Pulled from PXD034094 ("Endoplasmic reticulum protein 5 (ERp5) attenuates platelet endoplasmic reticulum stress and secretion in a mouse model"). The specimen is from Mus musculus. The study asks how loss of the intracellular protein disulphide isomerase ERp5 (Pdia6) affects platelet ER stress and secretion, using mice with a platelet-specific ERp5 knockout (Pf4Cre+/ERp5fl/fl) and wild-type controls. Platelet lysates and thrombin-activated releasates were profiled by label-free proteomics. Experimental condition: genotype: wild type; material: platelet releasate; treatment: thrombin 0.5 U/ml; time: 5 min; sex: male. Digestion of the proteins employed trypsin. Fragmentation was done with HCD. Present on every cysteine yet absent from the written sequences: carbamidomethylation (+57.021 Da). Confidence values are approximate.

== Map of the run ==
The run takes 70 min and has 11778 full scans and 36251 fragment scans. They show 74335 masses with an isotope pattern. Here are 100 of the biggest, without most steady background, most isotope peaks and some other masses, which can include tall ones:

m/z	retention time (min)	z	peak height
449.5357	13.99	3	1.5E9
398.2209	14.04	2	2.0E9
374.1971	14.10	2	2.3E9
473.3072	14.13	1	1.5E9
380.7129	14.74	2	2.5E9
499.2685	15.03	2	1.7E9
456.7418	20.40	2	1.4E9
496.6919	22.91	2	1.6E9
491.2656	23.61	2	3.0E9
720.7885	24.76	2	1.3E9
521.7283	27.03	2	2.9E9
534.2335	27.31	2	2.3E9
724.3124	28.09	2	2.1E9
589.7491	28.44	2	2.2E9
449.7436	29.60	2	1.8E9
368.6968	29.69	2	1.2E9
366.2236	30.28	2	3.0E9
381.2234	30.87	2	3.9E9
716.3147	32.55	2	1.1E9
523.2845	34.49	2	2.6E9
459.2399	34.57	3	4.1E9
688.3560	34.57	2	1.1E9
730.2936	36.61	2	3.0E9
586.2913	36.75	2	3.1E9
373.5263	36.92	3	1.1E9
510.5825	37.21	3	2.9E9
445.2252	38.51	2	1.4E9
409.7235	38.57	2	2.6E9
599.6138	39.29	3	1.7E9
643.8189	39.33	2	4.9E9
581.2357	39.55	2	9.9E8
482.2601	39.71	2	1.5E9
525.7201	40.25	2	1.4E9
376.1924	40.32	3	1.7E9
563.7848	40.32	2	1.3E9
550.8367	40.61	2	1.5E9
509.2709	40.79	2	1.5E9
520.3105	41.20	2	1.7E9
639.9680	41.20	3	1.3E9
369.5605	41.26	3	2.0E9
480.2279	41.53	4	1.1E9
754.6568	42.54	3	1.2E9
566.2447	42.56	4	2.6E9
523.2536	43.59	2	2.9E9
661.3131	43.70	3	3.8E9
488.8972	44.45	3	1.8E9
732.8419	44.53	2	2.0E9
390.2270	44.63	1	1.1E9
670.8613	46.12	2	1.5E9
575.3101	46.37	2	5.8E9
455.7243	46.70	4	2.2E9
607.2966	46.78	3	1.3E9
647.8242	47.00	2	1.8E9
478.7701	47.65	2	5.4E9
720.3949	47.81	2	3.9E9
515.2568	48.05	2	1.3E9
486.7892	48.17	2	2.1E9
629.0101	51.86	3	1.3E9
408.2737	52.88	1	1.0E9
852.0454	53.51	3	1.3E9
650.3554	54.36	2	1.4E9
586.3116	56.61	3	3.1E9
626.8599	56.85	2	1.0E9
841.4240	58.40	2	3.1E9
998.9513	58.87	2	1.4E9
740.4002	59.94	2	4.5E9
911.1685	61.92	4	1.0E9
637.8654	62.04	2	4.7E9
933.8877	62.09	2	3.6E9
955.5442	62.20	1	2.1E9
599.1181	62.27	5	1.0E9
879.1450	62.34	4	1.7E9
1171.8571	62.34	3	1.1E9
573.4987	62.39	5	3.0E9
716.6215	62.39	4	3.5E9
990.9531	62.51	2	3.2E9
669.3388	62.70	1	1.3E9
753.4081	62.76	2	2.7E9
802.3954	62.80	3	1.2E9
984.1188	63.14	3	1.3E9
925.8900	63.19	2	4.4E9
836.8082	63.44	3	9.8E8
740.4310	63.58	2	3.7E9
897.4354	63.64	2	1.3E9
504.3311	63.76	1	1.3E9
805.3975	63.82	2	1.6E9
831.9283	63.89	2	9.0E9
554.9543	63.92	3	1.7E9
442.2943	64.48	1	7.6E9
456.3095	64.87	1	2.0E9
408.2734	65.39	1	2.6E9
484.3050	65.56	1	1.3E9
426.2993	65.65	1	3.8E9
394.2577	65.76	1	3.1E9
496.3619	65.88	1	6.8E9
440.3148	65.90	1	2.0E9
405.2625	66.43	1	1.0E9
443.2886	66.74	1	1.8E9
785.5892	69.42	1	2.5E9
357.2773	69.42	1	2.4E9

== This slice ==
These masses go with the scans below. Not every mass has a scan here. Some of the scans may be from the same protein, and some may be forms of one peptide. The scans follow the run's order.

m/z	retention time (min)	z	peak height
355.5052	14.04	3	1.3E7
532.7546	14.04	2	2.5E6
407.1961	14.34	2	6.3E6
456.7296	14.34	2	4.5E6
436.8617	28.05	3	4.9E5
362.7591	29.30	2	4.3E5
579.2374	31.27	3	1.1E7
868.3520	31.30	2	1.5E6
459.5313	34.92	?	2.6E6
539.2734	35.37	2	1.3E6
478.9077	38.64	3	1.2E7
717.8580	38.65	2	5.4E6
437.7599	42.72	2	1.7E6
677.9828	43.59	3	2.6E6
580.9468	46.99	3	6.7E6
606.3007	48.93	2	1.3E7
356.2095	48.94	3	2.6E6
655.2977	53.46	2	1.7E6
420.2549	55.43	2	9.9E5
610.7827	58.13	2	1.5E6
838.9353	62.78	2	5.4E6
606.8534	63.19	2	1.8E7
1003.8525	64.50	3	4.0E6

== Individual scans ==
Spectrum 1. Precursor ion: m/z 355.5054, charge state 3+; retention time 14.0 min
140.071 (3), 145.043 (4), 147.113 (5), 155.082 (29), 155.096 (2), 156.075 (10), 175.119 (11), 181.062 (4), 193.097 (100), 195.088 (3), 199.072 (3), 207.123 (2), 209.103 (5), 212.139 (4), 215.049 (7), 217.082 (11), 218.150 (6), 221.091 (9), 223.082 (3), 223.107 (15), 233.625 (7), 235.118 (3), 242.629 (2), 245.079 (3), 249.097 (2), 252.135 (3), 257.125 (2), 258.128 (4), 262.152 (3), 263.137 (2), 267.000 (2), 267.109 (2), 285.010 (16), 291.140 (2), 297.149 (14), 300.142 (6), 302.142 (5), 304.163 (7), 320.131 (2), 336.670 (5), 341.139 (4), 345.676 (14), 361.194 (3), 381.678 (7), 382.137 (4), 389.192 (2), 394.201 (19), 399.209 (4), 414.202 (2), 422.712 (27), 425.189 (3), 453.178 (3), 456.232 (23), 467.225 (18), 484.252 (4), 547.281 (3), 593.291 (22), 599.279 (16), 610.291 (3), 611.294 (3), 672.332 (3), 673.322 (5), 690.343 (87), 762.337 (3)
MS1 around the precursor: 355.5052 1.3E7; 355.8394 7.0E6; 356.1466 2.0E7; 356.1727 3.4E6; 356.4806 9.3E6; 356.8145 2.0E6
Fragment assignments: {"a2": 193.097, "y6": 690.343, "int. GP": 155.082, "y8++": 422.712, "y4": 456.232, "y5": 593.291, "y7++": 394.201, "y6++": 345.676, "y5++": 297.149, "y1": 175.119, "b2": 221.091, "y6-NH3": 673.322, "y6-H2O++": 336.670, "y3": 399.209, "y2": 262.152, "y6-H2O": 672.332, "int. PH": 235.118, "int. HG": 195.088, "int. GPP": 252.135, "int. GPPH": 389.192, "y8-NH3++": 414.202, "int. PH-CO": 207.123, "y7+++": 263.137}
Top candidate: GYGPPHGHSR (99%)
Protein: Histidine-rich glycoprotein (Hrg, Q9ESB3)

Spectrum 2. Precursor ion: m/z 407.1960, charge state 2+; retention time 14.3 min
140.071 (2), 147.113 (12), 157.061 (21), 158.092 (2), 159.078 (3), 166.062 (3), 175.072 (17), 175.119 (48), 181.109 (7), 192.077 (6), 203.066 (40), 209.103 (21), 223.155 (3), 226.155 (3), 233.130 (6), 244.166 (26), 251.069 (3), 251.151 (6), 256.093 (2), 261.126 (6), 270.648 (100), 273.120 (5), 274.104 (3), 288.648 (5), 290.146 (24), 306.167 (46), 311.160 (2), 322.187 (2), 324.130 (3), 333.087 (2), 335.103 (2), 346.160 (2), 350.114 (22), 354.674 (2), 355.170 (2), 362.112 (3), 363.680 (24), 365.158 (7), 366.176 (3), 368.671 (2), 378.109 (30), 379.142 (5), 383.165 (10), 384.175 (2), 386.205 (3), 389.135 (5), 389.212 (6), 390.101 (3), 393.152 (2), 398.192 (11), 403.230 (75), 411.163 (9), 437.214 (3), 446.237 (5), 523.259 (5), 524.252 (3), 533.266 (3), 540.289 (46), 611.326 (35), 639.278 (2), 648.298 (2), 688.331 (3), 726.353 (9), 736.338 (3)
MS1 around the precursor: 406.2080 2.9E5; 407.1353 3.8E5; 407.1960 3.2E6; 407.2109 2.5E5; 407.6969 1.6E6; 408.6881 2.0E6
Fragment assignments: {"y4++": 270.648, "y3": 403.230, "y1": 175.119, "y5++": 306.167, "y4": 540.289, "b2": 203.066, "y5": 611.326, "y2": 290.146, "y6++": 363.680, "int. AH": 209.103, "a2": 175.072, "parent-H2O++": 398.192, "a4": 383.165, "b4": 411.163, "y6": 726.353, "int. AH-CO": 181.109, "int. HL": 251.151, "y2-NH3": 273.120, "y4-NH3": 523.259, "int. DAH": 324.130, "b3": 274.104, "int. DAHL": 437.214, "int. HL-CO": 223.155, "int. HLD": 366.176, "y3-NH3": 386.205, "b5": 524.252, "b3-H2O": 256.093, "int. AHL": 322.187, "y1-NH3": 158.092, "y6-NH3++": 355.170, "b6": 639.278, "b4-H2O": 393.152, "y6-H2O++": 354.674}
Top candidate: SDAHLDR (99%)
Protein: Histidine-rich glycoprotein (Hrg, Q9ESB3)

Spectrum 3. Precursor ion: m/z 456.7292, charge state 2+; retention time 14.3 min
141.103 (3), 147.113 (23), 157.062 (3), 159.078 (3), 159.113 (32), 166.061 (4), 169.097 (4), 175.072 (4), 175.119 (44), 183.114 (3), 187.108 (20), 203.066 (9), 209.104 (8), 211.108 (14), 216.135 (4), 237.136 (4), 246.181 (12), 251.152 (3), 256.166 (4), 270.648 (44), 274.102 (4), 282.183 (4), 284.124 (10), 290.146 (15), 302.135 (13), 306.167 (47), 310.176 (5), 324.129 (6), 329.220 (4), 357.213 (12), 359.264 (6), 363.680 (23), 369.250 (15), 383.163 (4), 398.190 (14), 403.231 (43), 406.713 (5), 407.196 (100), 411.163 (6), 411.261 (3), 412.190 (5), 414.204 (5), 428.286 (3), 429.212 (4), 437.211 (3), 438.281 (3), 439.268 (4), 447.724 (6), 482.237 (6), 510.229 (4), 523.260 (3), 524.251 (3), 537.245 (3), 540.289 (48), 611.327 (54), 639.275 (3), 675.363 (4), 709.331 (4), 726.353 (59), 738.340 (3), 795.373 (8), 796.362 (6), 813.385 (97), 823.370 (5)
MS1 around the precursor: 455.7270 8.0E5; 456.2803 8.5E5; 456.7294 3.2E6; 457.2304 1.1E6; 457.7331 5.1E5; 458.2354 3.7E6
Compared with scan 2, this peptide measures about 99.07 Da heavier. The two peak together, so the shorter may have broken off the longer in the ion source. The peaks in common include scan 2's y2, y3, y4, y4++, y5, y5++, y6 and y6++. Moved by the same mass: that scan's b2 to 302.135 (b3 here), b4 to 510.229 (b5 here), b6 to 738.340 (b7 here).
Fragment assignments: {"y7++": 407.196, "y7": 813.385, "y6": 726.353, "y5": 611.327, "y4": 540.289, "y5++": 306.167, "y1": 175.119, "y4++": 270.648, "y3": 403.231, "a2": 159.113, "y6++": 363.680, "b2": 187.108, "y2": 290.146, "y7-H2O++": 398.190, "b3": 302.135, "b3-H2O": 284.124, "int. SD": 203.066, "y7-H2O": 795.373, "int. AH": 209.104, "a5": 482.237, "int. SDAH": 411.163, "y7-NH3": 796.362, "int. DAH": 324.129, "parent-H2O++": 447.724, "y6-NH3": 709.331, "int. SDA": 274.102, "b2-H2O": 169.097, "int. SD-CO": 175.072, "b5": 510.229, "y4-NH3": 523.260, "int. DAHL": 437.211, "int. HL": 251.152, "b7": 738.340}
Top candidate: VSDAHLDR (99%)
Protein: Histidine-rich glycoprotein (Hrg, Q9ESB3)

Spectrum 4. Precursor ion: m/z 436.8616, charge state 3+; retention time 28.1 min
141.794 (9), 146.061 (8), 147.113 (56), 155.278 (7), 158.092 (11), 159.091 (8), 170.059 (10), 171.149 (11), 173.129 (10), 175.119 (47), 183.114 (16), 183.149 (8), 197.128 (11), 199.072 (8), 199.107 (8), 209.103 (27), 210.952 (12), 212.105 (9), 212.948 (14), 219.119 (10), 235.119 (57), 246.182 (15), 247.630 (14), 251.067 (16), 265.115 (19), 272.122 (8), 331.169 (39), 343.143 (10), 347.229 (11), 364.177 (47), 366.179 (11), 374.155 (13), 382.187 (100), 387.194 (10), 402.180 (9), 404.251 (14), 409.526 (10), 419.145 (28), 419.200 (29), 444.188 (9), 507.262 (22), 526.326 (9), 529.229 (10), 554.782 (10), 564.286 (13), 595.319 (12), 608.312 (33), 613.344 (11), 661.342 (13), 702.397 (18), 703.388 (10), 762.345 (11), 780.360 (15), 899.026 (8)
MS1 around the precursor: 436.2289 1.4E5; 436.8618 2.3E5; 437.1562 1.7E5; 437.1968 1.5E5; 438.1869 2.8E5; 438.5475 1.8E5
Fragment assignments: {"b3": 382.187, "b2": 235.119, "y1": 147.113, "b3-H2O": 364.177, "y5": 608.312, "y4": 507.262, "b4++": 265.115, "y2": 246.182, "y7": 780.360, "y3": 347.229, "y7-H2O": 762.345, "b4": 529.229}
Top candidate: HPFM[Oxidation]GDTCTVK (99%)
Protein: Multimerin-1 (Mmrn1, B2RPV6)

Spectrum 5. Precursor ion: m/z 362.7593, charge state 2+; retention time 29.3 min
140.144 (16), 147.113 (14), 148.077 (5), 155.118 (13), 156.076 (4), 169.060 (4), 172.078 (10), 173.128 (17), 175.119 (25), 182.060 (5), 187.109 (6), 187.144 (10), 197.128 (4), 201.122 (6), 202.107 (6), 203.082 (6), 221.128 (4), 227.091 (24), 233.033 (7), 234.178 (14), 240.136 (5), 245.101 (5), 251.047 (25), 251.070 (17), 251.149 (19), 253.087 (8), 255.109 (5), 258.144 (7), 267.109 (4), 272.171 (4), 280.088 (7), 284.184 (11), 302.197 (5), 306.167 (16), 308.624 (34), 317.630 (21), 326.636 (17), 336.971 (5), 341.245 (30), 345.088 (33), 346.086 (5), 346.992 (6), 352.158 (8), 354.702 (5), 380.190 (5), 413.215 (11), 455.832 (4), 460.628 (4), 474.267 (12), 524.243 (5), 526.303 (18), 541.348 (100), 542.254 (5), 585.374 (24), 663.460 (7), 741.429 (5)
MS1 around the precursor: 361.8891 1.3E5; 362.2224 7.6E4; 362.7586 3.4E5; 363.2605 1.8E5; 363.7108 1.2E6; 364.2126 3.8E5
Fragment assignments: no ion series assigned
Top candidate: unknown

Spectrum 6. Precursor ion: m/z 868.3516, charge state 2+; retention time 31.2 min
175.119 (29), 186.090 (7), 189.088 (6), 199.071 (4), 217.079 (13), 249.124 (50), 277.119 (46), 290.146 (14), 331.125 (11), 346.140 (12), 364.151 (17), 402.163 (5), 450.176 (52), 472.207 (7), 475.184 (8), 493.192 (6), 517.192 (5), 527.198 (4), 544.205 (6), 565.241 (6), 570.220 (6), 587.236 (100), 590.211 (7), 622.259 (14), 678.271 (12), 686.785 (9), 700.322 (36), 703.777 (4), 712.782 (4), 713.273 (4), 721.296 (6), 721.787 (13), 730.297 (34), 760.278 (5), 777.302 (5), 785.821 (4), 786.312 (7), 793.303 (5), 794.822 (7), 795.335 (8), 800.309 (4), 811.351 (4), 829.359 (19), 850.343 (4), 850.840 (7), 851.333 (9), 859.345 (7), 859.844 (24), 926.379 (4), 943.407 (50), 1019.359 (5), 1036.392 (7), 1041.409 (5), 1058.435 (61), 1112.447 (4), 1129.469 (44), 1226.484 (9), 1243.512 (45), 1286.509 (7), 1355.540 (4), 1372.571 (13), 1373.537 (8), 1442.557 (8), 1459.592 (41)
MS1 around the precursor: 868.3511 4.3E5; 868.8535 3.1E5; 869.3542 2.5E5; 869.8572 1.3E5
Fragment assignments: {"y4": 587.236, "y8": 1058.435, "y3": 450.176, "a2": 249.124, "y7": 943.407, "b2": 277.119, "y10": 1243.512, "y9": 1129.469, "y12": 1459.592, "y5": 700.322, "y12++": 730.297, "y1": 175.119, "parent-NH3++": 859.844, "y6": 829.359, "b3": 364.151, "y10++": 622.259, "y2": 290.146, "y12-NH3++": 721.787, "y11": 1372.571, "b6": 678.271, "b3-H2O": 346.140, "int. SEN": 331.125, "y10-NH3": 1226.484, "y11++": 686.785, "y12-NH3": 1442.557, "b4-H2O": 475.184, "parent-H2O++": 859.345, "b5-NH3": 590.211, "y7++": 472.207, "y13++": 794.822, "y13-NH3++": 786.312, "b9": 1036.392, "y12-H2O++": 721.296, "b4": 493.192, "y9++": 565.241, "b7": 793.303, "b9-NH3": 1019.359, "int. SENA": 402.163, "y8-NH3": 1041.409, "y6-H2O": 811.351, "y9-NH3": 1112.447, "y7-NH3": 926.379, "y11-NH3": 1355.540, "y13-H2O++": 785.821}
Top candidate: FESENADNEIHCDR (99%)
Protein: Multimerin-1 (Mmrn1, B2RPV6)

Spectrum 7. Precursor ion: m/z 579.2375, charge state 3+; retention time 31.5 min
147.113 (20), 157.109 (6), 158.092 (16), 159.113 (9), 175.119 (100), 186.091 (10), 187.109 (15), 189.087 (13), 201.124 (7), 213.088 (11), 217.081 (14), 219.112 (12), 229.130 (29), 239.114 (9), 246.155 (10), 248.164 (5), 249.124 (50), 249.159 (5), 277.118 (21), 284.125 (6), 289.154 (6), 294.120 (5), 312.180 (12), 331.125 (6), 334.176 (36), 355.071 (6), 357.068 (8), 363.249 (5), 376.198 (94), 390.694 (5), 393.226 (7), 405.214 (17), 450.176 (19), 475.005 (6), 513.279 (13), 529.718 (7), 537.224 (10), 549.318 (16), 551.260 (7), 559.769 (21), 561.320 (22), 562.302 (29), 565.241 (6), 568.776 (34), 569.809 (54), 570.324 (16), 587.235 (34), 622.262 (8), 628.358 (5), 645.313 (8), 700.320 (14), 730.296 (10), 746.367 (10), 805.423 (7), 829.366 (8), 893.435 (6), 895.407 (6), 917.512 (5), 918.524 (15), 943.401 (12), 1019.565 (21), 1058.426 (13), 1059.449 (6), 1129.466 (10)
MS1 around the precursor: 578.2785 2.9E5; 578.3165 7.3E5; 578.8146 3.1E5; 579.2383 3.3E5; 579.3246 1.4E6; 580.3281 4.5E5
Same neutral mass as scan 6, in a different charge state and at about the same time. Shared peaks include scan 6's y5, y6, y7, y8, y9, y9++, y10++ and y12++.
Fragment assignments: {"y1": 175.119, "a2": 249.124, "y4": 587.235, "b2": 277.118, "y3": 450.176, "y1-NH3": 158.092, "y3-NH3++": 217.081, "y5": 700.320, "y8": 1058.426, "y7": 943.401, "y12++": 730.296, "y9": 1129.466, "y10++": 622.262, "y6": 829.366, "y8++": 529.718, "y9++": 565.241, "y1-H2O": 157.109, "int. SEN": 331.125, "y4++": 294.120}
Top candidate: FESENADNEIHCDR (99%)
Protein: Multimerin-1 (Mmrn1, B2RPV6)

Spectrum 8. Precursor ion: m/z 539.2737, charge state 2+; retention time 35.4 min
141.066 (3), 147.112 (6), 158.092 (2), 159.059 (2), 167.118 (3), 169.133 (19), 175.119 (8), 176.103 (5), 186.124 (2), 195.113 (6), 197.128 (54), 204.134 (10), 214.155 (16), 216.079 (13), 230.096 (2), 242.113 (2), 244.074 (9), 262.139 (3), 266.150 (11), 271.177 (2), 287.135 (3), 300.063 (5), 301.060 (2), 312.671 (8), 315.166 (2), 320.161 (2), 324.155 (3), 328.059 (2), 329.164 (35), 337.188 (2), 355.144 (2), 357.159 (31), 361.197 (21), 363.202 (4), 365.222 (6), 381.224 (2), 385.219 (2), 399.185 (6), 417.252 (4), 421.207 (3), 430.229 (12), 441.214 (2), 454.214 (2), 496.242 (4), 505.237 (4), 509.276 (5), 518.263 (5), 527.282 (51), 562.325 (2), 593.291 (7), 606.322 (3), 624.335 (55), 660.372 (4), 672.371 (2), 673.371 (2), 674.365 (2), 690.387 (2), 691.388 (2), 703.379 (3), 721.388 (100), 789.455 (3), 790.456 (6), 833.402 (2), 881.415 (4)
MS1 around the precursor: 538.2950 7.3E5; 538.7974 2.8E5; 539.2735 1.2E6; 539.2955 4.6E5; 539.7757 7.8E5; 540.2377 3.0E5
Fragment assignments: {"y7": 721.388, "y6": 624.335, "b2": 197.128, "y5": 527.282, "a3": 329.164, "b3": 357.159, "y7++": 361.197, "a2": 169.133, "y4": 430.229, "y2": 204.134, "y6++": 312.671, "int. PP": 195.113, "y1": 147.112, "y5-H2O": 509.276, "int. PPPPE": 518.263, "y8": 881.415, "y7-H2O": 703.379, "int. PPPE": 421.207, "y6-H2O": 606.322, "int. PP-CO": 167.118, "int. PPE": 324.155, "y3-H2O": 315.166, "b4": 454.214, "int. CPP": 355.144, "y8++": 441.214, "y2-H2O": 186.124}
Top candidate: [Delta:H(2)C(2)]-LGCPPPPEGK (90%)
Protein: Histidine-rich glycoprotein (Hrg, Q9ESB3)

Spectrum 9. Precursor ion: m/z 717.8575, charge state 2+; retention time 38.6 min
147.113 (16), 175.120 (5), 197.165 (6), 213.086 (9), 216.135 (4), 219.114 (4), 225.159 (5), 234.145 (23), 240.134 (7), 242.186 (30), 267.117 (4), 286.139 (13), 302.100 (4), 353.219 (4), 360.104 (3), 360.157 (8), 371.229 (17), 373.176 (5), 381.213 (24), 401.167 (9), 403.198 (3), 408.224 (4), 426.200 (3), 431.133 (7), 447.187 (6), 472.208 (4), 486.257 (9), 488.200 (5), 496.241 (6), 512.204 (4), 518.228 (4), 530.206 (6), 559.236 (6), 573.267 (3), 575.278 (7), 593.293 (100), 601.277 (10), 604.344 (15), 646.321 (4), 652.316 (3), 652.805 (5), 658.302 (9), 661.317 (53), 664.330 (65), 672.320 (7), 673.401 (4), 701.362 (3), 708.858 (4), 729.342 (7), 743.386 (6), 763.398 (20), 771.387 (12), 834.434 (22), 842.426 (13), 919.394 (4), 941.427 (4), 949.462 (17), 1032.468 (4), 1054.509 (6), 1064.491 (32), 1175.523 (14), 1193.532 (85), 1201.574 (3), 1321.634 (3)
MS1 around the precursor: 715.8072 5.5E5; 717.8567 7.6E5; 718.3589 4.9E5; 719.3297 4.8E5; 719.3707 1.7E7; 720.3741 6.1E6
Fragment assignments: {"y5": 593.293, "y11": 1193.532, "y6": 664.330, "y12++": 661.317, "y10": 1064.491, "b2": 242.186, "y3": 381.213, "y2": 234.145, "y8": 834.434, "y7": 763.398, "y9": 949.462, "b3": 371.229, "y1": 147.113, "y11-H2O": 1175.523, "b8": 842.426, "int. DAV": 286.139, "b7": 771.387, "b5": 601.277, "int. DDAV": 401.167, "int. PD": 213.086, "b4": 486.257, "int. PDF": 360.157, "y5-H2O": 575.278, "b6": 672.320, "y4": 496.241, "int. PDFS": 447.187, "b10": 1054.509, "int. KEDD": 488.200, "y12-NH3++": 652.805, "b2-NH3": 225.159, "y6-H2O": 646.321, "b3-H2O": 353.219, "y2-H2O": 216.135, "int. DDA": 302.100, "parent-H2O++": 708.858, "b11": 1201.574, "y12-H2O++": 652.316, "y12": 1321.634, "int. EDD": 360.104}
Top candidate: IKEDDAVAPDFSK (99%)
Protein: Multimerin-1 (Mmrn1, B2RPV6)

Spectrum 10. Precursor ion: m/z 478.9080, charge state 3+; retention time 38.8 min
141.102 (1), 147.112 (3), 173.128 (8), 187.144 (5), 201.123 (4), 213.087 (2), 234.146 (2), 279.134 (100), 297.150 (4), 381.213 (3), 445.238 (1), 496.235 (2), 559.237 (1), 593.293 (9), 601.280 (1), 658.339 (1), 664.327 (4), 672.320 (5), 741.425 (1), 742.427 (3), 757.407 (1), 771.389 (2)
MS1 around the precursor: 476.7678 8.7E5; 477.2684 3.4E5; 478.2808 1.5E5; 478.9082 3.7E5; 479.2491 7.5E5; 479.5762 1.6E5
The same neutral mass as scan 9, in a different charge state and at about the same time. Recurring here: scan 9's b6, b7, y1, y2, y3, y4, y5 and y6.
Fragment assignments: {"y5": 593.293, "b6": 672.320, "y6": 664.327, "y5++": 297.150, "y3": 381.213, "y1": 147.112, "y4": 496.235, "b7": 771.389, "y2": 234.146, "b5": 601.280}
Top candidate: IKEDDAVAPDFSK (99%)
Protein: Multimerin-1 (Mmrn1, B2RPV6)

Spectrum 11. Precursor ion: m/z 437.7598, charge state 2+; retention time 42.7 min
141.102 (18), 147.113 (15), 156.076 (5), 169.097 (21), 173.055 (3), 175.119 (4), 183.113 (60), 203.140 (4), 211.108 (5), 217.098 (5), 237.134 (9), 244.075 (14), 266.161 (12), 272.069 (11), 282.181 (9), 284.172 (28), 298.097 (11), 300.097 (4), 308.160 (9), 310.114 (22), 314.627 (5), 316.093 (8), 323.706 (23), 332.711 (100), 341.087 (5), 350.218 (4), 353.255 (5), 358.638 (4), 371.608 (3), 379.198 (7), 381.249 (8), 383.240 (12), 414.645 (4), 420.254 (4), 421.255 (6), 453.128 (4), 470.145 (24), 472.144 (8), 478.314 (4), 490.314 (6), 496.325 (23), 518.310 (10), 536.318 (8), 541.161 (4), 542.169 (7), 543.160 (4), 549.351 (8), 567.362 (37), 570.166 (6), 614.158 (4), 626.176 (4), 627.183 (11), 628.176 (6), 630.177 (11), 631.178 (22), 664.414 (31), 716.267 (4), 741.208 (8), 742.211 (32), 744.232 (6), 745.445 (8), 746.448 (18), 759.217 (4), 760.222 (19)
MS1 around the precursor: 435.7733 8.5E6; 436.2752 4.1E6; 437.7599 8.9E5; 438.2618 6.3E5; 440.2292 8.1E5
Fragment assignments: {"y4": 496.325, "y3": 383.240, "y2-H2O": 237.134, "b3": 379.198, "y1": 156.076, "y4-H2O": 478.314}
Top candidate: KYSIKVH (70%) or another sequence or form (30%)
Protein: Transcriptional and immune response regulator (Tcim, Q9D915), if the peptide is right

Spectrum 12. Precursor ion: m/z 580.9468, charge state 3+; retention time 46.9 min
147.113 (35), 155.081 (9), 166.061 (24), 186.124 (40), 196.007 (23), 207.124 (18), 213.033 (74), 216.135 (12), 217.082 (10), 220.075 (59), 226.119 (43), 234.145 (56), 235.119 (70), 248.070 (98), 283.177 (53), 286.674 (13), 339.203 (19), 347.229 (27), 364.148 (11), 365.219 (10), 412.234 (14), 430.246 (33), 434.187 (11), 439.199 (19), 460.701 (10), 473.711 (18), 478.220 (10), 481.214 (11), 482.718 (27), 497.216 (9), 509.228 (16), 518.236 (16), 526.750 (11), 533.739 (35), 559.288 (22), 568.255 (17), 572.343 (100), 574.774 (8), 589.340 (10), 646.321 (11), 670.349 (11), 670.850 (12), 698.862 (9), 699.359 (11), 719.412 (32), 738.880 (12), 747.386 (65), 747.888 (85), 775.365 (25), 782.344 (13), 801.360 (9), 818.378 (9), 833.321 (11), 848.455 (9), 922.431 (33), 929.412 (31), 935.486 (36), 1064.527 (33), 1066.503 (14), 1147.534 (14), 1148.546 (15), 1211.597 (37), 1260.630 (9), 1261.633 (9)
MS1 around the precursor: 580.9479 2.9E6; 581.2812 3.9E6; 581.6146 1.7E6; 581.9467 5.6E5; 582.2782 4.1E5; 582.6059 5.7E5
Fragment assignments: {"y5": 572.343, "b2": 248.070, "y13++ M+1": 747.888, "y13++": 747.386, "a2": 220.075, "y2": 234.145, "int. PGK": 283.177, "y10": 1211.597, "y8": 935.486, "y1": 147.113, "y9": 1064.527, "int. PGKF": 430.246, "y6": 719.412, "y3": 347.229, "int. PGKFE": 559.288, "int. PQI": 339.203, "y5++": 286.674, "y13-NH3++": 738.880, "y2-H2O": 216.135, "y11++ M+1": 670.850, "y12++ M+1": 699.359, "y11++": 670.349, "int. FES": 364.148, "int. PGKFES": 646.321, "y12++": 698.862, "y7": 848.455}
Top candidate: SCPGKFESEFPQISK (99%)
Protein: Histidine-rich glycoprotein (Hrg, Q9ESB3)

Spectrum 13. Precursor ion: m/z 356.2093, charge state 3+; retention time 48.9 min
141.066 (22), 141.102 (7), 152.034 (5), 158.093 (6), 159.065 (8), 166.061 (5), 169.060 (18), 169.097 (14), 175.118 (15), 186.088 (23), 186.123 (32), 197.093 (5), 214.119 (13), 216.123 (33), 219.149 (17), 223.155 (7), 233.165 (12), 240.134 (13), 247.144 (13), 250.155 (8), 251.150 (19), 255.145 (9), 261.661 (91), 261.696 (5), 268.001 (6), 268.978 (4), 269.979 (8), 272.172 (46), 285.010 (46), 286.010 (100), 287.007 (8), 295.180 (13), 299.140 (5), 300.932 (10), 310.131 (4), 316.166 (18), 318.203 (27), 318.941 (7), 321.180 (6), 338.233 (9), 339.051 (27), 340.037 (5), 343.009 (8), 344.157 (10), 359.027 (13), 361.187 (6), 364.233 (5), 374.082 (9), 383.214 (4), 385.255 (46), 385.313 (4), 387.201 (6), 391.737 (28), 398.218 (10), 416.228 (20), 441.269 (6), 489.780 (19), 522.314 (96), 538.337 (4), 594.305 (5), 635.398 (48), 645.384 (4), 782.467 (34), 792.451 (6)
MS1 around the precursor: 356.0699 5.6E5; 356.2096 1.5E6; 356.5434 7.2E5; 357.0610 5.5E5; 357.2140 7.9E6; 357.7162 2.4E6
Fragment assignments: {"y4": 522.314, "y4++": 261.661, "y5": 635.398, "y2": 272.172, "y3": 385.255, "y6": 782.467, "int. NV-CO": 186.123, "y6++": 391.737, "y5++": 318.203, "b2": 186.088, "y8-NH3++": 489.780, "int. IH": 251.150, "b2-NH3": 169.060, "int. VF-CO": 219.149, "y1": 175.118, "int. NV": 214.119, "int. VF": 247.144, "int. FIH": 398.218, "y2-NH3": 255.145, "int. IH-CO": 223.155, "y7++": 441.269, "int. NVF": 361.187, "a2": 158.093, "int. IHL": 364.233}
Top candidate: ANVFIHLPR (99%)
Protein: Insulin-like growth factor-binding protein complex acid labile subunit (Igfals, P70389)

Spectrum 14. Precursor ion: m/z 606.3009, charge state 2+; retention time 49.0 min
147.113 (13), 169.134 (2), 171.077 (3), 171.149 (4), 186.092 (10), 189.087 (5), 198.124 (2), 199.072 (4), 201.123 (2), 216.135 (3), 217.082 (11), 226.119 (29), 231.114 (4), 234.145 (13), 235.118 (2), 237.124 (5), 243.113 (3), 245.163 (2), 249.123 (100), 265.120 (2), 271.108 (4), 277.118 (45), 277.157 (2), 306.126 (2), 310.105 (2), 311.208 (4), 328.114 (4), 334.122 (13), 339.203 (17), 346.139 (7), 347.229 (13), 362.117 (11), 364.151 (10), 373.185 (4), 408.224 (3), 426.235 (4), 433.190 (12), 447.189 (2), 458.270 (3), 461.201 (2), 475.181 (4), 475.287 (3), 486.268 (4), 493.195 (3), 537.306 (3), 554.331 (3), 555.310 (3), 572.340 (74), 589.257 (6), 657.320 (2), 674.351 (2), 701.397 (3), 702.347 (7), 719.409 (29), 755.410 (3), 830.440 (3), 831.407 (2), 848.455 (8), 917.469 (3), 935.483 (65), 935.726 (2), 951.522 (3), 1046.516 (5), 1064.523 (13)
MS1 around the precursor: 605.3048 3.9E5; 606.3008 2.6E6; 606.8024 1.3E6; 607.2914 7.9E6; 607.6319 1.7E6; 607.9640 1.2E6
Relative to scan 12, the neutral mass is about 529.23 Da lighter. Shared peaks include scan 12's y1, y2, y3, y5, y6, y7, y8 and y9.
Fragment assignments: {"a2": 249.123, "y5": 572.340, "y8": 935.483, "b2": 277.118, "y6": 719.409, "int. PQ": 226.119, "int. PQI": 339.203, "y2": 234.145, "y3": 347.229, "y9": 1064.523, "y1": 147.113, "int. ES": 217.082, "b3": 364.151, "y7": 848.455, "b3-H2O": 346.139, "y9-H2O": 1046.516, "int. ES-CO": 189.087, "b4-H2O": 475.181, "int. FPQ": 373.185, "int. PQIS": 426.235, "int. FPQI": 486.268, "int. ES-H2O": 199.072, "y4": 475.287, "b4": 493.195, "y7-H2O": 830.440, "y5-NH3": 555.310, "y8-H2O": 917.469, "y5-H2O": 554.331, "y6-H2O": 701.397, "y2-H2O": 216.135, "int. PQ-CO": 198.124, "int. IS": 201.123, "int. SEFP": 461.201}
Top candidate: FESEFPQISK (99%)
Protein: Histidine-rich glycoprotein (Hrg, Q9ESB3)

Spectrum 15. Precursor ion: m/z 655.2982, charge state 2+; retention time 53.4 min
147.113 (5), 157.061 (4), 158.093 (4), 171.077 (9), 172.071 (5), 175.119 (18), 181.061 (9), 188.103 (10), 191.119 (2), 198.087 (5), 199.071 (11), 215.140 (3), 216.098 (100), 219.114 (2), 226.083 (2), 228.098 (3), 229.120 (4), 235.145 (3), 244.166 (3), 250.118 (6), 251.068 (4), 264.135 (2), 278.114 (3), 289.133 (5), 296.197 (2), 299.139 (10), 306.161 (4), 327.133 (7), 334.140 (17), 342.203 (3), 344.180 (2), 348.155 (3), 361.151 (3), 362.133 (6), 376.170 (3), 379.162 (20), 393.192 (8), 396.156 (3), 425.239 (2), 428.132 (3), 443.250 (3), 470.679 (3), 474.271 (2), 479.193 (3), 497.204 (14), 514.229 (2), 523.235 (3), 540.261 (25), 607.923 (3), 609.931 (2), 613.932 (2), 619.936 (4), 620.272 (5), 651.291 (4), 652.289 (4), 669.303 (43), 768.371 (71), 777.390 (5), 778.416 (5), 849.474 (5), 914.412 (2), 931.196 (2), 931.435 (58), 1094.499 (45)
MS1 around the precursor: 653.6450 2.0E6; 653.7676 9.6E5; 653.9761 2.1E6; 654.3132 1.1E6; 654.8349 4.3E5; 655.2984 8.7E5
Fragment assignments: {"b2": 216.098, "y6": 768.371, "y7": 931.435, "y8": 1094.499, "y5": 669.303, "y4": 540.261, "b3": 379.162, "y1": 175.119, "b2-NH3": 199.071, "int. YY-CO": 299.139, "a2": 188.103, "y3": 393.192, "int. YY": 327.133, "int. NY-CO": 250.118, "b3-NH3": 362.133, "b2-H2O": 198.087, "y2-NH3": 289.133, "y2": 306.161, "int. VE": 229.120, "y5-H2O": 651.291, "y1-NH3": 158.093, "b3-H2O": 361.151, "y4-NH3": 523.235, "int. NY": 278.114, "y7-NH3": 914.412}
Top candidate: TNYYVEFSMR (99%)
Protein: Histidine-rich glycoprotein (Hrg, Q9ESB3)

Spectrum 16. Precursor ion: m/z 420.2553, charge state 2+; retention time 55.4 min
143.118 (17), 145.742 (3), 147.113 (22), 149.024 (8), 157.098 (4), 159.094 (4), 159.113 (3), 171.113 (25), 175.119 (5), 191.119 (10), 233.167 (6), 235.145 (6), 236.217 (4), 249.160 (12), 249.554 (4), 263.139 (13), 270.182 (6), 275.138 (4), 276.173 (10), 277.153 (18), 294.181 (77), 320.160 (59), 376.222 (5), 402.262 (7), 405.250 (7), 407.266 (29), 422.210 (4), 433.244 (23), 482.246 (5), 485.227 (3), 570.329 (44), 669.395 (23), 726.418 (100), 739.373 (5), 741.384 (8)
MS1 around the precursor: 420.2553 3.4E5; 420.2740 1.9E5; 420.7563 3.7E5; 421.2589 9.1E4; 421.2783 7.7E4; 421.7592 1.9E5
Fragment assignments: {"y6": 726.418, "y2": 294.181, "int. GVY": 320.160, "y4": 570.329, "y3": 407.266, "b2": 171.113, "b4": 433.244, "y5": 669.395, "y1": 147.113, "y2-NH3": 277.153, "a2": 143.118, "int. VY": 263.139, "y2-H2O": 276.173, "a4": 405.250, "b3": 270.182, "int. VY-CO": 235.145, "int. VYI": 376.222, "int. GV": 157.098}
Top candidate: LGVYIFK (99%)
Protein: Multimerin-1 (Mmrn1, B2RPV6)

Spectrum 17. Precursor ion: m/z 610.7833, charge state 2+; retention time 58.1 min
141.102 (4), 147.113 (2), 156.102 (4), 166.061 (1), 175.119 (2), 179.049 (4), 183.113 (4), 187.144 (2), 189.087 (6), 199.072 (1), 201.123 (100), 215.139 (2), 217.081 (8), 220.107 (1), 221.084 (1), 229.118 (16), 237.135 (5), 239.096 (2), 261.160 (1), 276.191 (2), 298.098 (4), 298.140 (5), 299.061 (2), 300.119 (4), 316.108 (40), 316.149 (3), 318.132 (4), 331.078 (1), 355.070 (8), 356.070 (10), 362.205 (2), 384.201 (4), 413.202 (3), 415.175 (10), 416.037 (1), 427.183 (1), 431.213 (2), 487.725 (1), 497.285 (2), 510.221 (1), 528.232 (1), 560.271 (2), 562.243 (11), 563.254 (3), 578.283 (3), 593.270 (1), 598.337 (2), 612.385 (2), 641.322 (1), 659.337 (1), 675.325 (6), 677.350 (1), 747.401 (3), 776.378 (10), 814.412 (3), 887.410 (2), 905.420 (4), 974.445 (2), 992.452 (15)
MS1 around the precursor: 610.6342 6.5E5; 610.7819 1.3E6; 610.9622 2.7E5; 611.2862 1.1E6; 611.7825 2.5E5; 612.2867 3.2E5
Fragment assignments: {"a2": 201.123, "y2": 316.108, "b2": 229.118, "y8": 992.452, "y4": 562.243, "y3": 415.175, "y6": 776.378, "int. SE": 217.081, "int. SE-CO": 189.087, "y5": 675.325, "int. VH": 237.135, "b3-H2O": 298.140, "y1": 179.049, "int. FVH": 384.201, "y2-H2O": 298.098, "int. SET-H2O": 300.119, "int. SET": 318.132, "y7": 905.420, "b3": 316.149, "int. TLF": 362.205, "int. TL": 215.139, "y8-H2O": 974.445, "int. TL-CO": 187.144, "int. ISET": 431.213, "int. LFVH": 497.285, "y7-H2O": 887.410, "int. SE-H2O": 199.072, "b5-H2O": 528.232, "b4-H2O": 427.183, "int. LF": 261.160, "y8-H2O++": 487.725, "b6-H2O": 641.322}
Top candidate: DISETLFVHC (99%)
Protein: Insulin-like growth factor-binding protein complex acid labile subunit (Igfals, P70389)

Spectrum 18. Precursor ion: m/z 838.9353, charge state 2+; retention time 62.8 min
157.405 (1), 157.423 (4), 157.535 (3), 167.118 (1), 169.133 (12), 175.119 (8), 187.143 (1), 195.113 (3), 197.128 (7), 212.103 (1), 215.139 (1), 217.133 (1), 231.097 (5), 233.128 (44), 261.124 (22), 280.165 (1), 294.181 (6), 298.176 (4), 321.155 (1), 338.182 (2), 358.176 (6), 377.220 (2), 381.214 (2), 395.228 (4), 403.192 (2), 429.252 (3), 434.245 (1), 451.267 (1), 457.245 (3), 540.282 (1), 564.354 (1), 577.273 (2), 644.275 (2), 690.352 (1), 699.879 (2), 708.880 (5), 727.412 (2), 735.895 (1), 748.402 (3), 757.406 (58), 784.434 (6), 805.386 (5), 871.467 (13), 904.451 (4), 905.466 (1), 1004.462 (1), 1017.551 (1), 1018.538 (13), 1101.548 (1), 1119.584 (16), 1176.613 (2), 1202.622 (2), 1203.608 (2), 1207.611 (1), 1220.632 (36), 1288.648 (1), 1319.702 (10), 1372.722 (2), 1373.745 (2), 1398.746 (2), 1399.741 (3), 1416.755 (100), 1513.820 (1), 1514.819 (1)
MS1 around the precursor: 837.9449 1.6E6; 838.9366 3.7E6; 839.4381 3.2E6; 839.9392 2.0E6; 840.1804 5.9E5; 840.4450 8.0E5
Fragment assignments: {"y12": 1416.755, "y13++": 757.406, "a2": 233.128, "y10": 1220.632, "b2": 261.124, "y9": 1119.584, "y7": 871.467, "y8": 1018.538, "int. PV-CO": 169.133, "y11": 1319.702, "y1": 175.119, "int. PV": 197.128, "int. PPV": 294.181, "b3": 358.176, "y6": 784.434, "y12++": 708.880, "int. PVT": 298.176, "int. PPVT": 395.228, "b4": 457.245, "a4": 429.252, "int. PP": 195.113, "y13-H2O++": 748.402, "y12-H2O M+1": 1399.741, "y12-H2O": 1398.746, "y10-H2O": 1202.622, "y2": 338.182, "y5": 727.412, "y10-NH3": 1203.608, "y12-H2O++": 699.879, "y4": 564.354, "y3": 451.267, "y2-NH3": 321.155, "int. PVT-H2O": 280.165, "int. PP-CO": 167.118, "b5-H2O": 540.282}
Top candidate: YPPVTTFSGYLLYR (99%)
Protein: Multimerin-1 (Mmrn1, B2RPV6)

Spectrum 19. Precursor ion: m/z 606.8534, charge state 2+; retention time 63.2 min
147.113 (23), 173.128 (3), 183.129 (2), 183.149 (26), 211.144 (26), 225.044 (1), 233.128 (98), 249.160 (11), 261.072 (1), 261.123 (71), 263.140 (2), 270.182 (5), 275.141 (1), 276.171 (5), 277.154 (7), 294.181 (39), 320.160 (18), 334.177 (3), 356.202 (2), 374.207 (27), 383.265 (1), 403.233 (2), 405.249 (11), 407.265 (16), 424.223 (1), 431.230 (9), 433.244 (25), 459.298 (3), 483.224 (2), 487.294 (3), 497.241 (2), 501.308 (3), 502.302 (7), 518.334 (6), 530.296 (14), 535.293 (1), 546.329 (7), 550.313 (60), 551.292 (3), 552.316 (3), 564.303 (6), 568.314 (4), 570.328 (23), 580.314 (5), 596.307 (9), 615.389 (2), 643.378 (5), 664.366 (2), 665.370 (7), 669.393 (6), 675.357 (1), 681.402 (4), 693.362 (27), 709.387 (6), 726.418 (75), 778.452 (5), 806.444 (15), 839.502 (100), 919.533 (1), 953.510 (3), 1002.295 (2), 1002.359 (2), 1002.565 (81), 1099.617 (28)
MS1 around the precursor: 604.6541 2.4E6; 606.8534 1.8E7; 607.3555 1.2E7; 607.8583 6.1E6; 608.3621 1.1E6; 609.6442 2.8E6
Against scan 16, the neutral mass is about 373.20 Da heavier. Shared peaks include scan 16's y1, y2, y3, y4, y5 and y6. Shifted by that mass: that scan's b3 to 643.378 (b6 here), b4 to 806.444 (b7 here).
Fragment assignments: {"y7": 839.502, "int. PY-CO": 233.128, "y8": 1002.565, "y6": 726.418, "int. PY": 261.123, "y9++": 550.313, "y2": 294.181, "y9": 1099.617, "int. PYLGVY": 693.362, "b3": 374.207, "a2": 183.149, "b2": 211.144, "int. YLGV": 433.244, "y4": 570.328, "y1": 147.113, "int. GVY": 320.160, "y3": 407.265, "b7": 806.444, "int. PYLGV": 530.296, "int. PYLG": 431.230, "y2-NH3": 277.154, "y6-NH3": 709.387, "y5": 669.393, "a7": 778.452, "int. LGV": 270.182, "y2-H2O": 276.171, "b6": 643.378, "b4": 487.294, "int. YLG": 334.177, "a4": 459.298, "y4-H2O": 552.316, "int. VY": 263.140, "a6": 615.389, "b8": 919.533, "int. YIF": 424.223}
Top candidate: IPYLGVYIFK (99%)
Protein: Multimerin-1 (Mmrn1, B2RPV6)

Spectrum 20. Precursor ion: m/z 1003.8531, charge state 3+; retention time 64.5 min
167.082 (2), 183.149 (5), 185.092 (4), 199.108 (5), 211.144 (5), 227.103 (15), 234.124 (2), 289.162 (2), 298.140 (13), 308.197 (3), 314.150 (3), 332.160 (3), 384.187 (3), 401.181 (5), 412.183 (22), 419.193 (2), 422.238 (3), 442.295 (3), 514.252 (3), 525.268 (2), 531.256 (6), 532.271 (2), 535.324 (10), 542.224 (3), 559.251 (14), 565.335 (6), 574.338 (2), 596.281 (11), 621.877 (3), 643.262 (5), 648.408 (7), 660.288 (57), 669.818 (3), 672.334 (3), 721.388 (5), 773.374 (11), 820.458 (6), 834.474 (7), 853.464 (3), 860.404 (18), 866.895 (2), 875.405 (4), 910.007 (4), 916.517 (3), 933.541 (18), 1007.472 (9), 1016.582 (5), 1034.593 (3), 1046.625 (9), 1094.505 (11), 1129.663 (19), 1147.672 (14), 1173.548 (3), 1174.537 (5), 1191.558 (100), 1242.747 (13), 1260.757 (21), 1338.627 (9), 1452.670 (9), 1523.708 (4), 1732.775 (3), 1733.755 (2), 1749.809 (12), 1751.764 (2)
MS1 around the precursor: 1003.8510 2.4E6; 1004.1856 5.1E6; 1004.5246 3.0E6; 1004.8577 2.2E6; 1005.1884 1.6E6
Fragment assignments: {"y10": 1191.558, "y5": 660.288, "int. PEAN": 412.183, "b12": 1260.757, "b11-H2O": 1129.663, "b9": 933.541, "y7": 860.404, "int. PE": 227.103, "int. PEANF": 559.251, "b11": 1147.672, "b12-H2O": 1242.747, "int. PEA": 298.140, "y15": 1749.809, "y9": 1094.505, "y6": 773.374, "y10++": 596.281, "b5": 535.324, "y12": 1452.670, "b10": 1046.625, "y11": 1338.627, "y8": 1007.472, "b8": 834.474, "b6": 648.408, "a2": 183.149, "b2": 211.144, "y5-NH3": 643.262, "y10-NH3": 1174.537, "int. PE-CO": 199.108, "y15++": 875.405, "int. PS": 185.092, "y13": 1523.708, "int. PPLN": 422.238, "int. FPS-H2O": 314.150, "y10-H2O": 1173.548, "y11++": 669.818, "y15-NH3": 1732.775, "b9-NH3": 916.517, "b3": 308.197, "int. FPS": 332.160, "int. PSFS": 419.193, "y15-NH3++": 866.895, "int. PS-H2O": 167.082, "y2": 289.162}
Top candidate: LPPLNIGEVLTLPEANFPSFSLPNCNR (99%)
Protein: Histidine-rich glycoprotein (Hrg, Q9ESB3)

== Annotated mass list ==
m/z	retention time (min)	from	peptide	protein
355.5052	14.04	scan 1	GYGPPHGHSR	Hrg
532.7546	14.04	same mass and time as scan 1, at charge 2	GYGPPHGHSR	Hrg
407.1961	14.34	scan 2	SDAHLDR	Hrg
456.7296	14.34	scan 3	VSDAHLDR	Hrg
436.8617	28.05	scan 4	HPFM[Oxidation]GDTCTVK	Mmrn1
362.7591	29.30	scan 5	unassigned	-
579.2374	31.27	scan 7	FESENADNEIHCDR	Mmrn1
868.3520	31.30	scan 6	FESENADNEIHCDR	Mmrn1
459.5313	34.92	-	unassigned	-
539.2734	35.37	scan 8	[Delta:H(2)C(2)]-LGCPPPPEGK	Hrg
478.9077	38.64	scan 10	IKEDDAVAPDFSK	Mmrn1
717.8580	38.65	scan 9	IKEDDAVAPDFSK	Mmrn1
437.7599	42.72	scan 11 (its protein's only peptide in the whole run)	KYSIKVH (uncertain)	Tcim, if the peptide is right (rests on one peptide)
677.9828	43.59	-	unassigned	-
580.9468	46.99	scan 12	SCPGKFESEFPQISK	Hrg
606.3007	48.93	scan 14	FESEFPQISK	Hrg
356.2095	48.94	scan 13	ANVFIHLPR	Igfals
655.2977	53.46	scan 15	TNYYVEFSMR	Hrg
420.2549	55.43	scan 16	LGVYIFK	Mmrn1
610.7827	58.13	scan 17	DISETLFVHC	Igfals
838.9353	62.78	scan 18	YPPVTTFSGYLLYR	Mmrn1
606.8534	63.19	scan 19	IPYLGVYIFK	Mmrn1
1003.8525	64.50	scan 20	LPPLNIGEVLTLPEANFPSFSLPNCNR	Hrg

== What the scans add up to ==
- Scans 1, 2, 3, 8, 12, 14, 15 and 20: 8 peptides of Histidine-rich glycoprotein (Hrg, Q9ESB3). These scans cover residues 53-60, 190-199, 286-295, 430-439, 461-487 and 503-517 of its 525 residues.
- Scans 4, 6, 7, 9, 10, 16, 18 and 19: 6 peptides of Multimerin-1 (Mmrn1, B2RPV6). These scans cover residues 1051-1074, 1121-1130, 1154-1167 and 1196-1209 of its 1210 residues.
- Scans 13 and 17: 2 peptides of Insulin-like growth factor-binding protein complex acid labile subunit (Igfals, P70389). These scans cover residues 235-243 and 594-603 of its 603 residues.